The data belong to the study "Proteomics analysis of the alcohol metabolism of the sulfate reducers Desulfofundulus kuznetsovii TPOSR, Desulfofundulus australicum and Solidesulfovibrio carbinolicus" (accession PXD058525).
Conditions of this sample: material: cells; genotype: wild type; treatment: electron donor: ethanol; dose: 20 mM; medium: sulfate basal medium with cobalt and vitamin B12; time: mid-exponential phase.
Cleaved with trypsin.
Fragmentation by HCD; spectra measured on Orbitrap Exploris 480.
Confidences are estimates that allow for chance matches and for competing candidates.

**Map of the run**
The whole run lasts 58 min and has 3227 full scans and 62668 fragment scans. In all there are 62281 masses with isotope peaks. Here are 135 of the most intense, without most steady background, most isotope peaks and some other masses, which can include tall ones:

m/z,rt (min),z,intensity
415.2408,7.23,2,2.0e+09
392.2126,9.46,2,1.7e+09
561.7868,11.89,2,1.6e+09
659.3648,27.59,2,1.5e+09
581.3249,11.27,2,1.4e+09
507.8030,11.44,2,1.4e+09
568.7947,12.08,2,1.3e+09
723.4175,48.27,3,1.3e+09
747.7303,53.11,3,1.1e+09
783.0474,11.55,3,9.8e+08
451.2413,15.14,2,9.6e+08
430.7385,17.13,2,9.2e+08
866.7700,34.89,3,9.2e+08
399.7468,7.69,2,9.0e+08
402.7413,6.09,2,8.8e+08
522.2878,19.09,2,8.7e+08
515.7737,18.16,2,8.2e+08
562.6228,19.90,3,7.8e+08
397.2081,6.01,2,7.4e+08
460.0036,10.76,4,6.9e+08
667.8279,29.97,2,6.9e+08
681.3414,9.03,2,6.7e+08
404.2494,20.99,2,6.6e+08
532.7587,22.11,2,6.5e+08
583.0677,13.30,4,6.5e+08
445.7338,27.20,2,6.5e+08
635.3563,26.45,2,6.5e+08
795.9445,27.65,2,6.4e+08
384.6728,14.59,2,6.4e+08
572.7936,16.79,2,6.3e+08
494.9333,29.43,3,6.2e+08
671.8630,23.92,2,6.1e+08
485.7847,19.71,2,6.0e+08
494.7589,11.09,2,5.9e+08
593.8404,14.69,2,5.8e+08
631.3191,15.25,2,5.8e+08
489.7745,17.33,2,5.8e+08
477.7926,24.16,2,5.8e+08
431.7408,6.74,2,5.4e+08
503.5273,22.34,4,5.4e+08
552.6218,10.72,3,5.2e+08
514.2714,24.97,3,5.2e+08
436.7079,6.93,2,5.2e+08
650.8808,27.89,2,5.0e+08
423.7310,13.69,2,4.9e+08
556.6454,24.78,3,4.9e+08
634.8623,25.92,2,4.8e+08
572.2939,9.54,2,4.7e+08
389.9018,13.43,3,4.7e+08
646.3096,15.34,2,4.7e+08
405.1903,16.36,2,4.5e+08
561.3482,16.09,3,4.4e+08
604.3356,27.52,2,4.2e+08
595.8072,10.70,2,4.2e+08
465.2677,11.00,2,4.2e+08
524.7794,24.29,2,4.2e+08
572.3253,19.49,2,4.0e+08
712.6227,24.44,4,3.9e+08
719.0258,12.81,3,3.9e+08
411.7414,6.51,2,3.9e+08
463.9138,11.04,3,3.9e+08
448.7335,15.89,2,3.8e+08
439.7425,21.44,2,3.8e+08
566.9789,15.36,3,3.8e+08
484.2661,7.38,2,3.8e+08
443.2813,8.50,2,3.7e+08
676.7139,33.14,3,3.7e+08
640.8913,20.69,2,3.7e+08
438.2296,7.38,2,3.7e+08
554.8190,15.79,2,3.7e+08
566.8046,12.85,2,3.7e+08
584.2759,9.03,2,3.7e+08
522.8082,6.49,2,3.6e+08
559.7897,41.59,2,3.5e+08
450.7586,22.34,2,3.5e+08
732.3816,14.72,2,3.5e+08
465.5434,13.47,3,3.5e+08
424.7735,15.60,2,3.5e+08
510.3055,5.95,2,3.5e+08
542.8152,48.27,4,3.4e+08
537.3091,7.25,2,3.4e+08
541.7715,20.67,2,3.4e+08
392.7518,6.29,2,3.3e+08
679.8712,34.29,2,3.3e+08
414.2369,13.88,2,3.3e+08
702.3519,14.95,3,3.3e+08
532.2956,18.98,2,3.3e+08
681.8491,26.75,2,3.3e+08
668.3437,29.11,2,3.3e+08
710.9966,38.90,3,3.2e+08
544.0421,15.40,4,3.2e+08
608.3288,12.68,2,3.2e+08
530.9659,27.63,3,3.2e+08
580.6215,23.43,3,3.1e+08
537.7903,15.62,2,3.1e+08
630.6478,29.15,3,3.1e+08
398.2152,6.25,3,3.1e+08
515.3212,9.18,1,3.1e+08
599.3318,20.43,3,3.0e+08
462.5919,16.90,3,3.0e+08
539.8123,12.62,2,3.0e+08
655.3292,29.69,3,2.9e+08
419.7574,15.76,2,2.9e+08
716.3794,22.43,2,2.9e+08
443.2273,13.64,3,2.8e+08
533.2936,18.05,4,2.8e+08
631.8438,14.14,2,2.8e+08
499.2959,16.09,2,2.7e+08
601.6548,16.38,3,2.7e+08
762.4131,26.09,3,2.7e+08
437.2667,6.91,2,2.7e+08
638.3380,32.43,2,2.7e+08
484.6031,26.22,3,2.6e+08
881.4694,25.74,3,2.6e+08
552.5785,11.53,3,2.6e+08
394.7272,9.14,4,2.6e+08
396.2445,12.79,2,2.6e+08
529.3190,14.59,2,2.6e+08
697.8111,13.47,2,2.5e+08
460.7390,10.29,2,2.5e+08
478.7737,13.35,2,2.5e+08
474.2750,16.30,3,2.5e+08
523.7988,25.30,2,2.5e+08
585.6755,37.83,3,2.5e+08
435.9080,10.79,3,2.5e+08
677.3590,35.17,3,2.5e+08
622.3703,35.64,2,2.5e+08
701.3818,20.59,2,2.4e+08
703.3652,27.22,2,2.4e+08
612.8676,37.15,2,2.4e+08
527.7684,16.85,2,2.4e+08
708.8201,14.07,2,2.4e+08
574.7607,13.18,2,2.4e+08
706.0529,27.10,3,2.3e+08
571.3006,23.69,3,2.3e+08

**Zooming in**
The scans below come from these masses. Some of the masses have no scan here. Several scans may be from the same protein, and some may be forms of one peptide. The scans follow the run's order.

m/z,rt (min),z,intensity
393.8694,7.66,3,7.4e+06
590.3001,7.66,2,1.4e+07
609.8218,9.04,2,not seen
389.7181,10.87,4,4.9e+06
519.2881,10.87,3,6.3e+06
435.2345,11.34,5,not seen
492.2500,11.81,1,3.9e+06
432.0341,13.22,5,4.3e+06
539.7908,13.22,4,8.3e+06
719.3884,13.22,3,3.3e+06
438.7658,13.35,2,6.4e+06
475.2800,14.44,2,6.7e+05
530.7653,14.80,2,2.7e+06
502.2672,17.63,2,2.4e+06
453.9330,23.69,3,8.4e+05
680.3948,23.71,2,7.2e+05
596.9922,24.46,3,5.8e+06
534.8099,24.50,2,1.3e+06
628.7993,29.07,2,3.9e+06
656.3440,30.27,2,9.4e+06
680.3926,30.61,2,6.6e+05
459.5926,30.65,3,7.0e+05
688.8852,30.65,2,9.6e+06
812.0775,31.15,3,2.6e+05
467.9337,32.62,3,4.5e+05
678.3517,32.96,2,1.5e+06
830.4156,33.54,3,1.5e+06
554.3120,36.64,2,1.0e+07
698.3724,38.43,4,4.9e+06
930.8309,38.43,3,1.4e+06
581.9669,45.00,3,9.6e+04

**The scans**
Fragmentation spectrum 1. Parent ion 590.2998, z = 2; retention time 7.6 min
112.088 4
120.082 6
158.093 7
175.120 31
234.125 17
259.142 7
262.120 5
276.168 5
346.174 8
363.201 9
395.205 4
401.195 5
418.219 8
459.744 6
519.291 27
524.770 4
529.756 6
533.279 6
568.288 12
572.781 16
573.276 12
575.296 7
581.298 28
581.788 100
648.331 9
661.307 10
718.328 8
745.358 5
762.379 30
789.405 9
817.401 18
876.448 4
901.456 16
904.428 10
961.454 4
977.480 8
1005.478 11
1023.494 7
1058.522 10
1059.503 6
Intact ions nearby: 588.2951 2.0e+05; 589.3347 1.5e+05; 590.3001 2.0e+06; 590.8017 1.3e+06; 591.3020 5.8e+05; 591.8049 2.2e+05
Best match: NFRNEGVSTR
Confidence: 0.99
From: Lysine--tRNA ligase (lysS, A0A4P6HML2, Solidesulfovibrio carbinolicus)
Annotation: y(1)+ (175.12), y(2)+ (276.17), y(3)+ (363.20), y(5)+ (519.29), y(6)+ (648.33), y(7)+ (762.38), y(8)++ (459.74), y(9)++ (533.28), b(2)+ (262.12), b(3)+ (418.22), b(5)+ (661.31), b(6)+ (718.33), b(7)+ (817.40), b(8)+ (904.43), b(9)+ (1005.48), y(1)-NH3+ (158.09), y(2)-NH3+ (259.14), y(3)-NH3+ (346.17), y(7)-NH3+ (745.36), y(8)-NH3+ (901.46), y(9)-NH3++ (524.77), b(3)-NH3+ (401.20), a(2)+ (234.13), a(7)+ (789.41), a(9)+ (977.48), precursor-H2O++ (581.30), precursor-NH3++ (581.79), imm R-NH3 (112.09), imm F (120.08)

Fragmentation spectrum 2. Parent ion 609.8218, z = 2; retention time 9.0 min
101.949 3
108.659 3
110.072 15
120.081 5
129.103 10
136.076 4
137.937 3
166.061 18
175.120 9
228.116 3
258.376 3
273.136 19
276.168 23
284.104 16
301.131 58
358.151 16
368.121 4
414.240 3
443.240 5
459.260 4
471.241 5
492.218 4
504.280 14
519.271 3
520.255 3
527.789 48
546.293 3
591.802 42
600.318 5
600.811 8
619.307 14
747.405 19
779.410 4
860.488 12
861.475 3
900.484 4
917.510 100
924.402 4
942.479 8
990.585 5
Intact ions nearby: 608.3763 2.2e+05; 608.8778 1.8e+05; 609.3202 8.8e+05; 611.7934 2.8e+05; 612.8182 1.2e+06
Best match: YHGLKDVETR isolated at M+1
Confidence: 0.99
From: Lysine--tRNA ligase (lysS, A0A4P6HML2, Solidesulfovibrio carbinolicus)
Annotation: y(1)+ (175.12), y(2)+ (276.17), y(4)+ (504.28), y(5)+ (619.31), y(6)+ (747.41), y(7)+ (860.49), y(8)+ (917.51), y(8)++ (459.26), y(9)++ (527.79), b(2)+ (301.13), b(3)+ (358.15), b(4)+ (471.24), b(8)+ (942.48), y(8)-NH3+ (900.48), y(9)-NH3++ (519.27), a(2)+ (273.14), a(4)+ (443.24), precursor-H2O++ (600.32), precursor-NH3++ (600.81), int GLKD (414.24), imm H (110.07), imm Y (136.08)

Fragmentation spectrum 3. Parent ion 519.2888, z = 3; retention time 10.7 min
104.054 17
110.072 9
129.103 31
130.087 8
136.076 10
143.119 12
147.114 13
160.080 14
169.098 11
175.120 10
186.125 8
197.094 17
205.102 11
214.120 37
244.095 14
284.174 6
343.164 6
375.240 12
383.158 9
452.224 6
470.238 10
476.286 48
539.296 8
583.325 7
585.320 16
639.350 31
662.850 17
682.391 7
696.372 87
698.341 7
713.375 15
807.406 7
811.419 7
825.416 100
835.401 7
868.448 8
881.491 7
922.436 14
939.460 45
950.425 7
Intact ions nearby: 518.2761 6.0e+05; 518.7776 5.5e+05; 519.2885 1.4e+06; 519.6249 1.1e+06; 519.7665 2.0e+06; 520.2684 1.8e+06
Best match: SMRPLPEKYHGLK
Confidence: 0.90
From: Lysine--tRNA ligase (lysS, A0A4P6HML2, Solidesulfovibrio carbinolicus)
Annotation: y(1)+ (147.11), b(5)+ (585.32), b(7)+ (811.42), y(1)-H2O+ (129.10), y(1)-NH3+ (130.09), b(12)-H2O++ (696.37), imm M (104.05), imm H (110.07), imm Y (136.08)
Another precursor seems to contribute: VNEGYTTVR, 2+, precursor 519.77. Ions: y(1)+ (175.12), b(2)+ (214.12), b(3)+ (343.16), y(4)+ (476.29), y(5)+ (639.35), y(7)+ (825.42)

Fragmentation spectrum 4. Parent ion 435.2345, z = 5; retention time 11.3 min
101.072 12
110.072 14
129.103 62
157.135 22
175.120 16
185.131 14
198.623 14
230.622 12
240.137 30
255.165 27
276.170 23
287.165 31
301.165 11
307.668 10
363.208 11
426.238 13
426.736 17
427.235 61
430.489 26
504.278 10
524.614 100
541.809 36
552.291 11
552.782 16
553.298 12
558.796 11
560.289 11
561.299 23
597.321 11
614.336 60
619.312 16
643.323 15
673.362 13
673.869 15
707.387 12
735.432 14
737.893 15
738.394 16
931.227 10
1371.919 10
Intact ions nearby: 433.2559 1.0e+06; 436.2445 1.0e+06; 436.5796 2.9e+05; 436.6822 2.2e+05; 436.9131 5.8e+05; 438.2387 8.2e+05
Best match: SM(ox)RPLPEKYHGLKDVETR
Confidence: 0.90
From: Lysine--tRNA ligase (lysS, A0A4P6HML2, Solidesulfovibrio carbinolicus)
Annotation: y(1)+ (175.12), y(2)+ (276.17), y(4)+ (504.28), y(5)+ (619.31), y(11)++ (673.36), y(12)++ (737.89), y(13)+++ (524.61), b(5)++ (301.17), imm H (110.07), y(11)++ M+1 (673.87), y(12)++ M+1 (738.39)

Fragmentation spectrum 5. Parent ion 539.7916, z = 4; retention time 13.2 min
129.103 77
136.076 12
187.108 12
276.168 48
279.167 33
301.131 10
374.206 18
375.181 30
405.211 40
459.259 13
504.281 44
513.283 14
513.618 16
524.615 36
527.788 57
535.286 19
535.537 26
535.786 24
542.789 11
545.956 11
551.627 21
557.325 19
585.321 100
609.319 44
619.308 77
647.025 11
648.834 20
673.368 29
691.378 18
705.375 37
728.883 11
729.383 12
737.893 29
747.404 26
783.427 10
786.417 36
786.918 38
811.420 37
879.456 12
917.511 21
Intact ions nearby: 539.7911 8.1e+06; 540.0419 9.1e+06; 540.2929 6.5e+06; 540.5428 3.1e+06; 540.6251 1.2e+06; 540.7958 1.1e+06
Relative to scan 4, the neutral mass is about 16.00 Da lighter. Recurring here: scan 4's y(2)+, y(4)+, y(5)+, y(11)++, y(12)++ and y(13)+++.
Best match: SMRPLPEKYHGLKDVETR
Confidence: 0.99
From: Lysine--tRNA ligase (lysS, A0A4P6HML2, Solidesulfovibrio carbinolicus)
Annotation: y(2)+ (276.17), y(3)+ (405.21), y(4)+ (504.28), y(5)+ (619.31), y(6)+ (747.40), y(6)++ (374.21), y(8)+ (917.51), y(8)++ (459.26), y(9)++ (527.79), y(10)++ (609.32), y(11)++ (673.37), y(12)++ (737.89), y(13)++ (786.42), y(13)+++ (524.62), b(3)+ (375.18), b(5)+ (585.32), b(7)+ (811.42), b(11)++ (648.83), b(12)++ (705.38), b(13)+++ (513.28), b(14)+++ (551.63), y(12)-H2O++ (728.88), b(9)-H2O++ (542.79), a(5)+ (557.33), a(7)+ (783.43), precursor-H2O++++ (535.29), precursor-NH3++++ (535.54), int YH (301.13), imm Y (136.08), b(13)+++ M+1 (513.62), precursor-NH3++++ M+1 (535.79), y(12)-H2O++ M+1 (729.38), y(13)++ M+1 (786.92)

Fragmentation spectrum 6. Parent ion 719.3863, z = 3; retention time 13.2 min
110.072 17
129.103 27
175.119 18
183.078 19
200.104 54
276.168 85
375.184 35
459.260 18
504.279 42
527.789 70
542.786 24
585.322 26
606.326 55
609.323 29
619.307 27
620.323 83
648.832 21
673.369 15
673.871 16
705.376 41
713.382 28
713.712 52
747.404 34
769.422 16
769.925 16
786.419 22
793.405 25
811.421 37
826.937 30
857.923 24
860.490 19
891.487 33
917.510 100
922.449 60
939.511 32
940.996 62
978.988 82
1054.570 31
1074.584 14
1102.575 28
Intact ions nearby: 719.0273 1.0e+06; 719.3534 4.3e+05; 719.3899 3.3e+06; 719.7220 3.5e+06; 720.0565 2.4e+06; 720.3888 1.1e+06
The same neutral mass as scan 5, in a different charge state and at about the same time. Recurring here: that scan's y(5)+, y(6)+, y(8)+, y(8)++, y(9)++, y(10)++, y(11)++ and y(13)++.
Best match: SMRPLPEKYHGLKDVETR
Confidence: 0.99
From: Lysine--tRNA ligase (lysS, A0A4P6HML2, Solidesulfovibrio carbinolicus)
Annotation: y(1)+ (175.12), y(2)+ (276.17), y(4)+ (504.28), y(5)+ (619.31), y(6)+ (747.40), y(7)+ (860.49), y(8)+ (917.51), y(8)++ (459.26), y(9)+ (1054.57), y(9)++ (527.79), y(10)++ (609.32), y(11)++ (673.37), y(13)++ (786.42), y(15)++ (891.49), b(3)+ (375.18), b(5)+ (585.32), b(7)+ (811.42), b(8)+ (939.51), b(9)+ (1102.58), b(10)++ (620.32), b(11)++ (648.83), b(12)++ (705.38), b(13)++ (769.42), b(14)++ (826.94), b(16)++ (941.00), b(7)-H2O+ (793.41), b(9)-H2O++ (542.79), a(9)+ (1074.58), precursor-H2O+++ (713.38), precursor-NH3+++ (713.71), imm H (110.07), y(11)++ M+1 (673.87), b(13)++ M+1 (769.93)

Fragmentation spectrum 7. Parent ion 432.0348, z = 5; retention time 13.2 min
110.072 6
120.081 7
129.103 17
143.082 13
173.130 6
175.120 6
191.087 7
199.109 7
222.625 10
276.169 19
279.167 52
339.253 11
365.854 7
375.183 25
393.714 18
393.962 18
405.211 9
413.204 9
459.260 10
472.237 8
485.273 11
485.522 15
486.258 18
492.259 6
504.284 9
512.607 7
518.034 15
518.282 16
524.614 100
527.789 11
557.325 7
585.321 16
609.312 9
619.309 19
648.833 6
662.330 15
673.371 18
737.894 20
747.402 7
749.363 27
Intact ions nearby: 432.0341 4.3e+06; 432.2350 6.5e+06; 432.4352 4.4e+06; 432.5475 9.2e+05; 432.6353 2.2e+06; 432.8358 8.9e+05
Same neutral mass as scan 5, at another charge and at about the same time. Shared peaks include that scan's y(4)+, y(5)+, y(6)+, y(8)++, y(9)++, y(11)++, y(12)++ and y(13)+++.
Best match: SMRPLPEKYHGLKDVETR
Confidence: 0.99
From: Lysine--tRNA ligase (lysS, A0A4P6HML2, Solidesulfovibrio carbinolicus)
Annotation: y(1)+ (175.12), y(2)+ (276.17), y(3)+ (405.21), y(4)+ (504.28), y(5)+ (619.31), y(6)+ (747.40), y(8)++ (459.26), y(9)++ (527.79), y(11)++ (673.37), y(12)++ (737.89), y(12)+++ (492.26), y(13)+++ (524.61), b(3)+ (375.18), b(4)+ (472.24), b(5)+ (585.32), b(11)++ (648.83), a(2)+ (191.09), a(5)+ (557.33), imm H (110.07)

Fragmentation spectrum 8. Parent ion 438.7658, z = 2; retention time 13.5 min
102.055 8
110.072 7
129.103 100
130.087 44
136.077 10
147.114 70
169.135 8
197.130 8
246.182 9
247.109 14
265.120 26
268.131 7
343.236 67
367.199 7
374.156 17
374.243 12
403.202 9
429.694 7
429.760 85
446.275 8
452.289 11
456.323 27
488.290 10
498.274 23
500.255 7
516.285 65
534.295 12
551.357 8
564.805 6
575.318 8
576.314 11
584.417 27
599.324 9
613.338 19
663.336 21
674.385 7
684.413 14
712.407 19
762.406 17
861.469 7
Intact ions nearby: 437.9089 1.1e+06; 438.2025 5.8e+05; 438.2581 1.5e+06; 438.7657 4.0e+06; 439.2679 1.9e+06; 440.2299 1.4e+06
Best match: EYKLPVK
Confidence: 0.99
From: Lysine--tRNA ligase (lysS, A0A4P6HML2, Solidesulfovibrio carbinolicus)
Annotation: y(1)+ (147.11), y(2)+ (246.18), y(3)+ (343.24), y(4)+ (456.32), y(5)+ (584.42), y(6)++ (374.24), b(4)+ (534.30), y(1)-H2O+ (129.10), y(1)-NH3+ (130.09), b(3)-H2O+ (403.20), b(4)-H2O+ (516.29), b(5)-H2O+ (613.34), b(6)-H2O+ (712.41), a(1)+ (102.06), a(2)+ (265.12), precursor-H2O++ (429.76), int PV-CO (169.14), int PV (197.13), imm Y (136.08)

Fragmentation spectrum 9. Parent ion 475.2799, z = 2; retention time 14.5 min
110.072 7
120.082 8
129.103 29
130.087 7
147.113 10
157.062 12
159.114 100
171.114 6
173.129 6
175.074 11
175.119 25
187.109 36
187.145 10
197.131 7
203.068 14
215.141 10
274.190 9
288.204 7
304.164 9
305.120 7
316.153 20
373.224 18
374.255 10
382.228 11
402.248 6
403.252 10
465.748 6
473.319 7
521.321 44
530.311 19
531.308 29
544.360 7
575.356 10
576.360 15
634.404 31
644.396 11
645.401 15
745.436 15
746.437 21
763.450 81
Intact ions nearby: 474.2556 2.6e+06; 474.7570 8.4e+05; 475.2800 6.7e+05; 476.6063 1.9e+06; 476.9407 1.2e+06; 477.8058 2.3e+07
Best match: SVEIFKAR
Confidence: 0.99
From: Lysine--tRNA ligase (lysS, A0A4P6HML2, Solidesulfovibrio carbinolicus)
Annotation: y(1)+ (175.12), y(3)+ (374.26), y(4)+ (521.32), y(5)+ (634.40), y(6)+ (763.45), y(6)++ (382.23), b(2)+ (187.11), b(3)+ (316.15), y(6)-H2O+ (745.44), y(6)-H2O++ (373.22), a(2)+ (159.11), imm F (120.08)

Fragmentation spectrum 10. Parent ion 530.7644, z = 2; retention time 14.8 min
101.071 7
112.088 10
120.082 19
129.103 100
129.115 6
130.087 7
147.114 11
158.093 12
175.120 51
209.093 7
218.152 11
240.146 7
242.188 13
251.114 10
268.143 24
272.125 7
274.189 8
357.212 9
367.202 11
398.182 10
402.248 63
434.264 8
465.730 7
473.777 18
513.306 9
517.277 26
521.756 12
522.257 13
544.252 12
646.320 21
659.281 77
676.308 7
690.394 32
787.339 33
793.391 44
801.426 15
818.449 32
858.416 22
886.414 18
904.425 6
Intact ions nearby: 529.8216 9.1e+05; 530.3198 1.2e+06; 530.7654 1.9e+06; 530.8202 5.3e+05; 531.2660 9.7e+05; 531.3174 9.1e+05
Best match: (pyro)-QRFEDQVR
Confidence: 0.99
From: Lysine--tRNA ligase (lysS, A0A4P6HML2, Solidesulfovibrio carbinolicus)
Annotation: y(1)+ (175.12), y(2)+ (274.19), y(3)+ (402.25), y(4)+ (517.28), y(5)+ (646.32), y(6)+ (793.39), b(2)+ (268.14), b(4)+ (544.25), b(5)+ (659.28), b(6)+ (787.34), b(7)+ (886.41), y(1)-NH3+ (158.09), b(2)-NH3+ (251.11), b(3)-NH3+ (398.18), a(2)+ (240.15), a(7)+ (858.42), precursor-H2O++ (521.76), precursor-NH3++ (522.26), imm Q (101.07), imm R-NH3 (112.09), imm F (120.08), imm R (129.12)

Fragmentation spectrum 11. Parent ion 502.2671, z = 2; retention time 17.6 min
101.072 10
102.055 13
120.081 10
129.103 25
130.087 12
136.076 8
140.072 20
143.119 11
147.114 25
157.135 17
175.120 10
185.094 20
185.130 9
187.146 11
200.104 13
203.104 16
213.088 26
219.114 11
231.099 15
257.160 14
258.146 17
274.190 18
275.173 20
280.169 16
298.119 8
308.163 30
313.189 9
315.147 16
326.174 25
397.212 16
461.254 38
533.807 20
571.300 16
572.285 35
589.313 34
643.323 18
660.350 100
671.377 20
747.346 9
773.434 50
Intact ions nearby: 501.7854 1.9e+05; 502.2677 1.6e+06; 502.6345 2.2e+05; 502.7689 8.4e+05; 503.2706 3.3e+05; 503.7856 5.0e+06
Best match: ETLAQWQK
Confidence: 0.99
From: Uncharacterized protein (C3Y92_18175, A0A4P6HP57, Solidesulfovibrio carbinolicus)
Annotation: y(1)+ (147.11), y(2)+ (275.17), y(3)+ (461.25), y(4)+ (589.31), y(5)+ (660.35), y(6)+ (773.43), b(2)+ (231.10), y(1)-H2O+ (129.10), y(1)-NH3+ (130.09), y(2)-H2O+ (257.16), y(2)-NH3+ (258.15), y(4)-H2O+ (571.30), y(4)-NH3+ (572.29), y(5)-NH3+ (643.32), b(2)-H2O+ (213.09), b(3)-H2O+ (326.17), b(4)-H2O+ (397.21), a(1)+ (102.06), a(2)+ (203.10), int LA-CO (157.14), int LA (185.13), int AQ (200.10), int LAQ (313.19), int QW (315.15), imm Q (101.07)

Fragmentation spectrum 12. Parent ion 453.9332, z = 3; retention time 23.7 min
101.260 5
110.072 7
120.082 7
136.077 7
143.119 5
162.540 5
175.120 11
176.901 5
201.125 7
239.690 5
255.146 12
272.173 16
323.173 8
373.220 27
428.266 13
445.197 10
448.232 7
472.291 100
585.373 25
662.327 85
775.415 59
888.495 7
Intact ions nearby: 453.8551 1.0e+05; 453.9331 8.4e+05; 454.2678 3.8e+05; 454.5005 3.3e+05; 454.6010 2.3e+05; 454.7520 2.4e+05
Best match: QRYVDLIVTPR
Confidence: 0.99
From: Lysine--tRNA ligase (lysS, A0A4P6HML2, Solidesulfovibrio carbinolicus)
Annotation: y(1)+ (175.12), y(2)+ (272.17), y(3)+ (373.22), y(4)+ (472.29), y(5)+ (585.37), b(3)+ (448.23), b(5)+ (662.33), b(6)+ (775.42), b(7)+ (888.50), y(2)-NH3+ (255.15), int VT (201.13), imm Y (136.08)

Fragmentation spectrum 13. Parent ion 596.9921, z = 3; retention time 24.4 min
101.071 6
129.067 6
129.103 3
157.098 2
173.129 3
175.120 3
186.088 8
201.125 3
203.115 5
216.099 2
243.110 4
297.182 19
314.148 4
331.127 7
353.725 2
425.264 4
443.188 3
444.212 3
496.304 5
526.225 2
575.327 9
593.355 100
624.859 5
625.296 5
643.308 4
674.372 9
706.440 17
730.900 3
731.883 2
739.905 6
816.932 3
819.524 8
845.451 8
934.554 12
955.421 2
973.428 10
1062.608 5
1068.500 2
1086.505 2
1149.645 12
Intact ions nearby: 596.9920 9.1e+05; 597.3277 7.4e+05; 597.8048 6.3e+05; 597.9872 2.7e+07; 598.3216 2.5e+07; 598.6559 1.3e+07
Best match: VGGIDPEIIRDYDKAK
Confidence: 0.90
From: Lysine--tRNA ligase (lysS, A0A4P6HML2, Solidesulfovibrio carbinolicus)
Annotation: y(11)++ (674.37), y(12)++ (731.88), y(14)++ (816.93), y(15)++ (845.45), b(2)+ (157.10), y(2)-NH3+ (201.13), a(2)+ (129.10)
Another precursor seems to contribute: AGGQETVSQDLLPAHLR, 3+, precursor 597.99. Ions: b(2)+ (129.07), y(1)+ (175.12), b(3)+ (186.09), b(4)+ (314.15), y(3)+ (425.26), b(5)+ (443.19), y(4)+ (496.30), y(5)+ (593.36), b(7)+ (643.31), y(6)+ (706.44), y(7)+ (819.52), y(8)+ (934.55), b(10)+ (973.43), y(9)+ (1062.61), b(11)+ (1086.51), y(10)+ (1149.65)

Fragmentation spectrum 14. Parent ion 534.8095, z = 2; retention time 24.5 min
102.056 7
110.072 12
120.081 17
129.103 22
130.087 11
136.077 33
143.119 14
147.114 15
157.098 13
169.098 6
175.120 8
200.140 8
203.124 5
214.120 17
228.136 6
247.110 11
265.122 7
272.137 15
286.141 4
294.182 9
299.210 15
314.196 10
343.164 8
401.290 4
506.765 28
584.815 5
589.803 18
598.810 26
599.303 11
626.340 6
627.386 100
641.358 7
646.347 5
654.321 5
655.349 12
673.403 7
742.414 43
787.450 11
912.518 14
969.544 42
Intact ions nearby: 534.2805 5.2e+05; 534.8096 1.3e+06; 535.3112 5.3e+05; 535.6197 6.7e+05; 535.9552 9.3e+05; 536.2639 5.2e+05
Best match: VGGIDPEIIR
Confidence: 0.99
From: Lysine--tRNA ligase (lysS, A0A4P6HML2, Solidesulfovibrio carbinolicus)
Annotation: y(1)+ (175.12), y(3)+ (401.29), y(5)+ (627.39), y(5)++ (314.20), y(6)+ (742.41), y(8)+ (912.52), y(9)+ (969.54), b(2)+ (157.10), b(3)+ (214.12), a(2)+ (129.10), int GGI (228.14), int GID (286.14), int GGID (343.16), imm E (102.06)

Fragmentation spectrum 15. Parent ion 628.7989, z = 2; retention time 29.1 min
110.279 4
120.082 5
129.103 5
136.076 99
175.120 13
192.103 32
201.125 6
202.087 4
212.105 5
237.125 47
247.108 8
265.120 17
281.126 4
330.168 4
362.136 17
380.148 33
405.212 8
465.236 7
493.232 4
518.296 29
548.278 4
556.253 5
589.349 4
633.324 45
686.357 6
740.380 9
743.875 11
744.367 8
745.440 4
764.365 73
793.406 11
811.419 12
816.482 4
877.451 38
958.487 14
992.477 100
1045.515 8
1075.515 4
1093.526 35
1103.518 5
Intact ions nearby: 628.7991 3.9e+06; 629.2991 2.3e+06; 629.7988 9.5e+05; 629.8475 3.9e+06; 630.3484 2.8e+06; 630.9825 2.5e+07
Best match: YTDLMDLTER
Confidence: 0.99
From: Lysine--tRNA ligase (lysS, A0A4P6HML2, Solidesulfovibrio carbinolicus)
Annotation: y(1)+ (175.12), y(3)+ (405.21), y(4)+ (518.30), y(5)+ (633.32), y(6)+ (764.37), y(7)+ (877.45), y(8)+ (992.48), y(9)+ (1093.53), b(2)+ (265.12), b(3)+ (380.15), b(4)+ (493.23), y(9)-H2O+ (1075.52), b(2)-H2O+ (247.11), b(3)-H2O+ (362.14), a(2)+ (237.13), a(4)+ (465.24), int TDL (330.17), imm Y (136.08)

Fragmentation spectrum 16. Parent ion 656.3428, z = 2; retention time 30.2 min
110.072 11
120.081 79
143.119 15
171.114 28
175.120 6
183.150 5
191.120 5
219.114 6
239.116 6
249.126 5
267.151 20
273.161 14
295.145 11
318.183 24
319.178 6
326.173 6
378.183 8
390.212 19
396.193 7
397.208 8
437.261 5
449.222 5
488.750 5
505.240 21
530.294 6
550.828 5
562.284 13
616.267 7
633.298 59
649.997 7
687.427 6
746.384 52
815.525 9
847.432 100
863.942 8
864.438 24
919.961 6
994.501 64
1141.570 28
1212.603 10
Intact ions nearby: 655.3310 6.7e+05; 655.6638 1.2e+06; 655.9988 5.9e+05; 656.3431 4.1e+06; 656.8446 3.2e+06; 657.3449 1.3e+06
Best match: VAFFTIQDASGR
Confidence: 0.99
From: Lysine--tRNA ligase (lysS, A0A4P6HML2, Solidesulfovibrio carbinolicus)
Annotation: y(1)+ (175.12), y(3)+ (319.18), y(4)+ (390.21), y(5)+ (505.24), y(6)+ (633.30), y(7)+ (746.38), y(8)+ (847.43), y(9)+ (994.50), y(10)+ (1141.57), y(11)+ (1212.60), b(2)+ (171.11), b(3)+ (318.18), y(6)-NH3+ (616.27), y(9)-H2O++ (488.75), y(10)-H2O++ (562.28), a(2)+ (143.12), int AF-CO (191.12), int AF (219.11), int FT (249.13), int FF-CO (267.15), int FF (295.15), int FFT-H2O (378.18), int FFT (396.19), imm F (120.08)

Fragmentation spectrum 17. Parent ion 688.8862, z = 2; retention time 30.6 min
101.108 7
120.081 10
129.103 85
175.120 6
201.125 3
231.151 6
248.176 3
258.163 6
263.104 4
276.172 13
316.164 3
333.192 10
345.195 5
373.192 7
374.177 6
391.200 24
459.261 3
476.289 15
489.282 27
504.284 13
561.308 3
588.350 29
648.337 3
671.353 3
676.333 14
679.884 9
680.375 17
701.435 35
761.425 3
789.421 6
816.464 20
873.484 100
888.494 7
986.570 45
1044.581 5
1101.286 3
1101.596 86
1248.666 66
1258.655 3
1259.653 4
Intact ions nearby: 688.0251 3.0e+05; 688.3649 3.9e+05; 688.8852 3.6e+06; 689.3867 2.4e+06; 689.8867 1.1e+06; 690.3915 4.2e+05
Best match: KFDIGDIVGVTGR
Confidence: 0.99
From: Lysine--tRNA ligase (lysS, A0A4P6HML2, Solidesulfovibrio carbinolicus)
Annotation: y(1)+ (175.12), y(3)+ (333.19), y(5)+ (489.28), y(6)+ (588.35), y(7)+ (701.44), y(8)+ (816.46), y(9)+ (873.48), y(10)+ (986.57), y(11)+ (1101.60), y(12)+ (1248.67), b(2)+ (276.17), b(3)+ (391.20), b(4)+ (504.28), b(5)+ (561.31), b(6)+ (676.33), b(7)+ (789.42), b(8)+ (888.49), b(10)+ (1044.58), y(3)-NH3+ (316.16), b(2)-H2O+ (258.16), b(3)-H2O+ (373.19), b(3)-NH3+ (374.18), a(1)+ (101.11), a(2)+ (248.18), a(4)+ (476.29), a(6)+ (648.34), a(7)+ (761.43), precursor-H2O++ (679.88), precursor-NH3++ (680.38), int VT (201.13), int FD (263.10), imm F (120.08)

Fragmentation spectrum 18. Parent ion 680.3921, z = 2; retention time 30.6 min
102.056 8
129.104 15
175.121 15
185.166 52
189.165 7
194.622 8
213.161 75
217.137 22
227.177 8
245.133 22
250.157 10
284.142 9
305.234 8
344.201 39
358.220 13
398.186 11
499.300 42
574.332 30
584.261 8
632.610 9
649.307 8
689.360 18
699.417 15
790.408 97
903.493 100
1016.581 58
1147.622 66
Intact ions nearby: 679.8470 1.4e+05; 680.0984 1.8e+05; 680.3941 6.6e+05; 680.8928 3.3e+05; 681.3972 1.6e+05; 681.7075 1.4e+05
Best match: LVMLLTDQASIR
Confidence: 0.99
From: Lysine--tRNA ligase (lysS, A0A4P6HML2, Solidesulfovibrio carbinolicus)
Annotation: y(1)+ (175.12), y(5)+ (574.33), y(6)+ (689.36), y(7)+ (790.41), y(8)+ (903.49), y(9)+ (1016.58), y(10)+ (1147.62), b(2)+ (213.16), b(3)+ (344.20), a(2)+ (185.17), int ML-CO (217.14), int LL (227.18), int ML (245.13), int MLL (358.22)

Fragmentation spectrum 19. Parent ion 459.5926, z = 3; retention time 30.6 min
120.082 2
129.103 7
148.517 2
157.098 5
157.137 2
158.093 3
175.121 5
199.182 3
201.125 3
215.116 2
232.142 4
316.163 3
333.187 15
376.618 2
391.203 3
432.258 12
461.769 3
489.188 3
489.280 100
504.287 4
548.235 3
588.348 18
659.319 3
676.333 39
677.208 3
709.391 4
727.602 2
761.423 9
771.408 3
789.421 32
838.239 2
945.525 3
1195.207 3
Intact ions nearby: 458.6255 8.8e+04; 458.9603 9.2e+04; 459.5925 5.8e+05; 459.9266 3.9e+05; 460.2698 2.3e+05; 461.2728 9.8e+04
The same neutral mass as scan 17, in a different charge state and at about the same time. Shared peaks include scan 17's b(3)+, b(4)+, b(6)+, b(7)+, y(1)+, y(3)+, y(5)+ and y(6)+.
Best match: KFDIGDIVGVTGR
Confidence: 0.99
From: Lysine--tRNA ligase (lysS, A0A4P6HML2, Solidesulfovibrio carbinolicus)
Annotation: y(1)+ (175.12), y(2)+ (232.14), y(3)+ (333.19), y(4)+ (432.26), y(5)+ (489.28), y(6)+ (588.35), b(3)+ (391.20), b(4)+ (504.29), b(6)+ (676.33), b(7)+ (789.42), b(9)+ (945.53), y(1)-NH3+ (158.09), y(2)-NH3+ (215.12), y(3)-NH3+ (316.16), b(7)-H2O+ (771.41), a(7)+ (761.42), int VG-CO (129.10), int VG (157.10), int VT (201.13), imm F (120.08)

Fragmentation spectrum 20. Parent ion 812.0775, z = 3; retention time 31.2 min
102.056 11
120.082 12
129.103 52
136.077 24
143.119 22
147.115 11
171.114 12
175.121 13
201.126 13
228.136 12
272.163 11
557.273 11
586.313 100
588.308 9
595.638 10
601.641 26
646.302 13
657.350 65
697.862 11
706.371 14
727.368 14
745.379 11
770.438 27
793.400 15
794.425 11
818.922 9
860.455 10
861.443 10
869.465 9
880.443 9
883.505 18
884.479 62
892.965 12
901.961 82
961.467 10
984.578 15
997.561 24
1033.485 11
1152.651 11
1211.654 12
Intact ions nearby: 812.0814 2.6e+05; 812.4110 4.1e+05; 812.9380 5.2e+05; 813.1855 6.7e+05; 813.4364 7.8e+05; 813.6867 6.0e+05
Best match: AVTGSETVSYQGQEINLAPGWAR
Confidence: 0.90
From: Lysine--tRNA ligase (lysS, A0A4P6HML2, Solidesulfovibrio carbinolicus)
Annotation: y(1)+ (175.12), y(5)+ (586.31), y(6)+ (657.35), y(7)+ (770.44), y(8)+ (884.48), y(9)+ (997.56), b(2)+ (171.11), b(3)+ (272.16), b(7)+ (646.30), b(8)+ (745.38), y(14)-NH3++ (793.40), b(8)-H2O+ (727.37), a(2)+ (143.12), int VT (201.13), int IN (228.14), imm E (102.06), imm Y (136.08)

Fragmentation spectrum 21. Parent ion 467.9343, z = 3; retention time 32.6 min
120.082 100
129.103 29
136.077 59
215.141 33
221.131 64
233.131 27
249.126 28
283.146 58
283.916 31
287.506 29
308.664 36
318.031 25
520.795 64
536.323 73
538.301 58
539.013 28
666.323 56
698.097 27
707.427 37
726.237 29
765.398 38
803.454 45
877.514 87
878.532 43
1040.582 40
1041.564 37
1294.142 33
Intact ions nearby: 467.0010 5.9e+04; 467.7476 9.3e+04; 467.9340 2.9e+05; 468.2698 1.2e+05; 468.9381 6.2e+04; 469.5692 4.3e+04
Best match: ITFYGLDVAFKK
Confidence: 0.90
From: Uncharacterized protein (C3Y92_18175, A0A4P6HP57, Solidesulfovibrio carbinolicus)
Annotation: y(8)+ (877.51), y(9)+ (1040.58), y(9)++ (520.80), b(2)+ (215.14), y(1)-H2O+ (129.10), y(7)-NH3+ (803.45), imm F (120.08), imm Y (136.08)

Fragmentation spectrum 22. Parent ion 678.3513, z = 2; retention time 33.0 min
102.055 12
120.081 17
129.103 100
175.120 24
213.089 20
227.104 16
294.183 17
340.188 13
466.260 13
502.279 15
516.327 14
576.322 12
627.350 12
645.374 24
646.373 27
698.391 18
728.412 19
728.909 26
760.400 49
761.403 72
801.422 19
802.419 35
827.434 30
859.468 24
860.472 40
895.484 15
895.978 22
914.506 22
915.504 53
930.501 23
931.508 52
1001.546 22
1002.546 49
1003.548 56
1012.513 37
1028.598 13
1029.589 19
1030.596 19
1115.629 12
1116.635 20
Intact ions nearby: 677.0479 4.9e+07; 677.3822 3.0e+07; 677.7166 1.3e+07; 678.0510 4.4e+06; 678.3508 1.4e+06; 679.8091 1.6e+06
Best match: ETLGQEAYAVFK
Confidence: 0.90
From: Lysine--tRNA ligase (lysS, A0A4P6HML2, Solidesulfovibrio carbinolicus)
Annotation: y(2)+ (294.18), y(5)+ (627.35), y(6)+ (698.39), y(7)+ (827.43), y(9)+ (1012.51), y(1)-H2O+ (129.10), b(2)-H2O+ (213.09), a(1)+ (102.06), imm F (120.08)

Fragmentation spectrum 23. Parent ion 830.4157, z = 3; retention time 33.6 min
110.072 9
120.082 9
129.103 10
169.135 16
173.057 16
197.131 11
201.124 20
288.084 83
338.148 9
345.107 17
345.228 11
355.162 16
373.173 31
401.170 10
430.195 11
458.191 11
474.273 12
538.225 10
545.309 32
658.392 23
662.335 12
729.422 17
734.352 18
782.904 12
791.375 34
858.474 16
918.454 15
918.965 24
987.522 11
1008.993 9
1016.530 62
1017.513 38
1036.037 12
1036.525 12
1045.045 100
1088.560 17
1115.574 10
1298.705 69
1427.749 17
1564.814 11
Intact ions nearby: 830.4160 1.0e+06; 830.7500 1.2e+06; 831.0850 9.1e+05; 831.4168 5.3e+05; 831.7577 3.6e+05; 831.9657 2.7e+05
Best match: GDDIGPVAEAHEPLTEEALAELGR
Confidence: 0.99
From: Lysine--tRNA ligase (lysS, A0A4P6HML2, Solidesulfovibrio carbinolicus)
Annotation: y(3)+ (345.23), y(4)+ (474.27), y(5)+ (545.31), y(6)+ (658.39), y(7)+ (729.42), y(8)+ (858.47), y(9)+ (987.52), y(10)+ (1088.56), y(12)+ (1298.71), y(13)+ (1427.75), y(14)+ (1564.81), y(14)++ (782.90), y(17)++ (918.45), y(19)++ (1016.53), y(20)++ (1045.05), b(2)+ (173.06), b(3)+ (288.08), b(4)+ (401.17), b(5)+ (458.19), y(20)-H2O++ (1036.04), y(20)-NH3++ (1036.53), a(4)+ (373.17), a(5)+ (430.20), int PV-CO (169.14), int PV (197.13), int EAH (338.15), imm H (110.07)

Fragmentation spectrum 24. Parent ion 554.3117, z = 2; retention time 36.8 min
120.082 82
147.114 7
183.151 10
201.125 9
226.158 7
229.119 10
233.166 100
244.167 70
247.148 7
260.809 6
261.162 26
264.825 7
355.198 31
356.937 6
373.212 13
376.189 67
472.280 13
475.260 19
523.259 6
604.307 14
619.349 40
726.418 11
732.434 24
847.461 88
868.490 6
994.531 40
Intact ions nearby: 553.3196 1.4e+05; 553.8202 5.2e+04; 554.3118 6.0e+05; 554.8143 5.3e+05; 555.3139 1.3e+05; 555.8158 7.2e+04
Best match: LFDIFVEPK
Confidence: 0.99
From: Lysine--tRNA ligase (lysS, A0A4P6HML2, Solidesulfovibrio carbinolicus)
Annotation: y(1)+ (147.11), y(2)+ (244.17), y(3)+ (373.21), y(4)+ (472.28), y(5)+ (619.35), y(6)+ (732.43), y(7)+ (847.46), y(8)+ (994.53), b(2)+ (261.16), b(3)+ (376.19), y(2)-H2O+ (226.16), y(3)-H2O+ (355.20), a(2)+ (233.17), int DI-CO (201.13), int DI (229.12), int FV (247.15), int DIFV (475.26), int FDIF (523.26), imm F (120.08)

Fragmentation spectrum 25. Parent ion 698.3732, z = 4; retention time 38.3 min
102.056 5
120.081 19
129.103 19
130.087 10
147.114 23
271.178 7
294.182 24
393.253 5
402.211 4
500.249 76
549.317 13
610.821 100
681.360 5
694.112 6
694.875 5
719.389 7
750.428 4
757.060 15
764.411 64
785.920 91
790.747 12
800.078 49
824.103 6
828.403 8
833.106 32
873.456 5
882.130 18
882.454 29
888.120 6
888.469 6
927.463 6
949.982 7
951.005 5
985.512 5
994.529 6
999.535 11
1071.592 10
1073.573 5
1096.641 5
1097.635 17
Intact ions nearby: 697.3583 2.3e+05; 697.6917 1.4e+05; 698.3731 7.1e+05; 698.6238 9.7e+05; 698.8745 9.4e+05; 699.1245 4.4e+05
Best match: RVEDFRPLLESLDARDELNEVFK
Confidence: 0.90
From: Lysine--tRNA ligase (lysS, A0A4P6HML2, Solidesulfovibrio carbinolicus)
Annotation: y(1)+ (147.11), y(2)+ (294.18), y(3)+ (393.25), y(10)++ (610.82), y(17)++ (994.53), y(19)+++ (764.41), b(4)+ (500.25), b(6)++ (402.21), b(13)++ (785.92), b(17)+++ (681.36), b(19)+++ (757.06), b(20)+++ (800.08), b(21)+++ (833.11), b(22)+++ (882.13), y(1)-H2O+ (129.10), y(1)-NH3+ (130.09), y(17)-H2O++ (985.51), b(7)-H2O+ (882.45), precursor-NH3++++ (694.11), imm E (102.06), imm F (120.08)

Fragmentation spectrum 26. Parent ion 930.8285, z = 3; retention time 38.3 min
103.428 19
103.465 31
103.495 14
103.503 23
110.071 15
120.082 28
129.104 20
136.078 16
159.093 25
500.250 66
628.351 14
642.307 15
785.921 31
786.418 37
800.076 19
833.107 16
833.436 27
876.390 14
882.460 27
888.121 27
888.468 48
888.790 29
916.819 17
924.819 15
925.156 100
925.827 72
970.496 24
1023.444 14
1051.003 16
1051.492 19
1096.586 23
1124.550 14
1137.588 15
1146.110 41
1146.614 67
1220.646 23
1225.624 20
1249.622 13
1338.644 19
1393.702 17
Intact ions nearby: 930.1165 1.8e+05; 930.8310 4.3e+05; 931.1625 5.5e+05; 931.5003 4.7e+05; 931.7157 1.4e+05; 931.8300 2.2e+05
Best match: RVEDFRPLLESLDARDELNEVFK
Confidence: 0.60
Runners-up: anything else (confidence 0.40)
From: Lysine--tRNA ligase (lysS, A0A4P6HML2, Solidesulfovibrio carbinolicus), if the peptide is right
Annotation: y(10)+ (1220.65), y(19)++ (1146.11), b(4)+ (500.25), b(10)++ (628.35), b(13)++ (785.92), y(1)-H2O+ (129.10), y(19)-NH3++ (1137.59), b(7)-H2O+ (882.46), precursor-H2O+++ (924.82), precursor-NH3+++ (925.16), imm F (120.08), b(13)++ M+1 (786.42), y(19)++ M+1 (1146.61)

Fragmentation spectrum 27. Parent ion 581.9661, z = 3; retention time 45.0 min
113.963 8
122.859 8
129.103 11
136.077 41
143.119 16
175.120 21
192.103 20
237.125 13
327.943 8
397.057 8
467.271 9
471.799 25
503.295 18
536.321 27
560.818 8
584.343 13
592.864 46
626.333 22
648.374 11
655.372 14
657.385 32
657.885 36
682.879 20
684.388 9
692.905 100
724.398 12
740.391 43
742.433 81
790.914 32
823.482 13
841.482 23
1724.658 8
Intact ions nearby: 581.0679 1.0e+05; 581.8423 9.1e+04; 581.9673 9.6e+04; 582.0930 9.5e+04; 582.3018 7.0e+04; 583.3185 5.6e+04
Best match: YTDLMDLTERLFAR
Confidence: 0.99
From: Lysine--tRNA ligase (lysS, A0A4P6HML2, Solidesulfovibrio carbinolicus)
Annotation: y(1)+ (175.12), y(8)++ (503.30), y(9)++ (560.82), y(10)++ (626.33), y(11)++ (682.88), y(12)++ (740.39), y(13)++ (790.91), a(2)+ (237.13), imm Y (136.08)

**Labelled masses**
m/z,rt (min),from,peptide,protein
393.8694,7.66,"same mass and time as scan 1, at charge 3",NFRNEGVSTR,lysS
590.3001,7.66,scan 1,NFRNEGVSTR,lysS
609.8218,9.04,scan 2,YHGLKDVETR isolated at M+1,lysS
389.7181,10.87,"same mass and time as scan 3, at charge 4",SMRPLPEKYHGLK,lysS
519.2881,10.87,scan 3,SMRPLPEKYHGLK,lysS
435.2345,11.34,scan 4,SM(ox)RPLPEKYHGLKDVETR,lysS
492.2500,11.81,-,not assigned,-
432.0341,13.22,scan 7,SMRPLPEKYHGLKDVETR,lysS
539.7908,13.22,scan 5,SMRPLPEKYHGLKDVETR,lysS
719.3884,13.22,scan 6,SMRPLPEKYHGLKDVETR,lysS
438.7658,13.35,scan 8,EYKLPVK,lysS
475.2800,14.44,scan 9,SVEIFKAR,lysS
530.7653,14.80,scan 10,(pyro)-QRFEDQVR,lysS
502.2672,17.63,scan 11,ETLAQWQK,Uncharacterized protein (A0A4P6HP57)
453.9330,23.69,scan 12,QRYVDLIVTPR,lysS
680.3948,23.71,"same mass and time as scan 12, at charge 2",QRYVDLIVTPR,lysS
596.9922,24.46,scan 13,VGGIDPEIIRDYDKAK,lysS
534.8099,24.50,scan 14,VGGIDPEIIR,lysS
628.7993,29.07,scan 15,YTDLMDLTER,lysS
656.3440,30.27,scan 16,VAFFTIQDASGR,lysS
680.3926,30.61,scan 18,LVMLLTDQASIR,lysS
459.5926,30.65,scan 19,KFDIGDIVGVTGR,lysS
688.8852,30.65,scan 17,KFDIGDIVGVTGR,lysS
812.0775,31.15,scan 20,AVTGSETVSYQGQEINLAPGWAR,lysS
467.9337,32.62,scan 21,ITFYGLDVAFKK,Uncharacterized protein (A0A4P6HP57)
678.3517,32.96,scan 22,ETLGQEAYAVFK,lysS
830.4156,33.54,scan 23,GDDIGPVAEAHEPLTEEALAELGR,lysS
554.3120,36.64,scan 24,LFDIFVEPK,lysS
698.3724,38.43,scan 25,RVEDFRPLLESLDARDELNEVFK,lysS
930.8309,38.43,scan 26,RVEDFRPLLESLDARDELNEVFK (uncertain),"lysS, if the peptide is right"
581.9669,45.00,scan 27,YTDLMDLTERLFAR,lysS

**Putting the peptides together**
- Scans 1, 2, 3, 4, 5, 6, 7, 8, 9, 10, 12, 13, 14, 15, 16, 17, 18, 19, 20, 22, 23, 24, 25 and 27: 20 peptides of Lysine--tRNA ligase (lysS, A0A4P6HML2, Solidesulfovibrio carbinolicus). These scans cover residues 10-16, 19-41, 65-88, 105-116, 124-148, 170-187, 190-208, 282-291, 308-321, 325-347, 357-372, 395-403, 458-465 and 502-513 of its 529 residues. Scan 26 may belong here too.
- Scans 11 and 21: 2 peptides of Uncharacterized protein (C3Y92_18175, A0A4P6HP57, Solidesulfovibrio carbinolicus). These scans cover residues 33-40 and 54-65 of its 285 residues.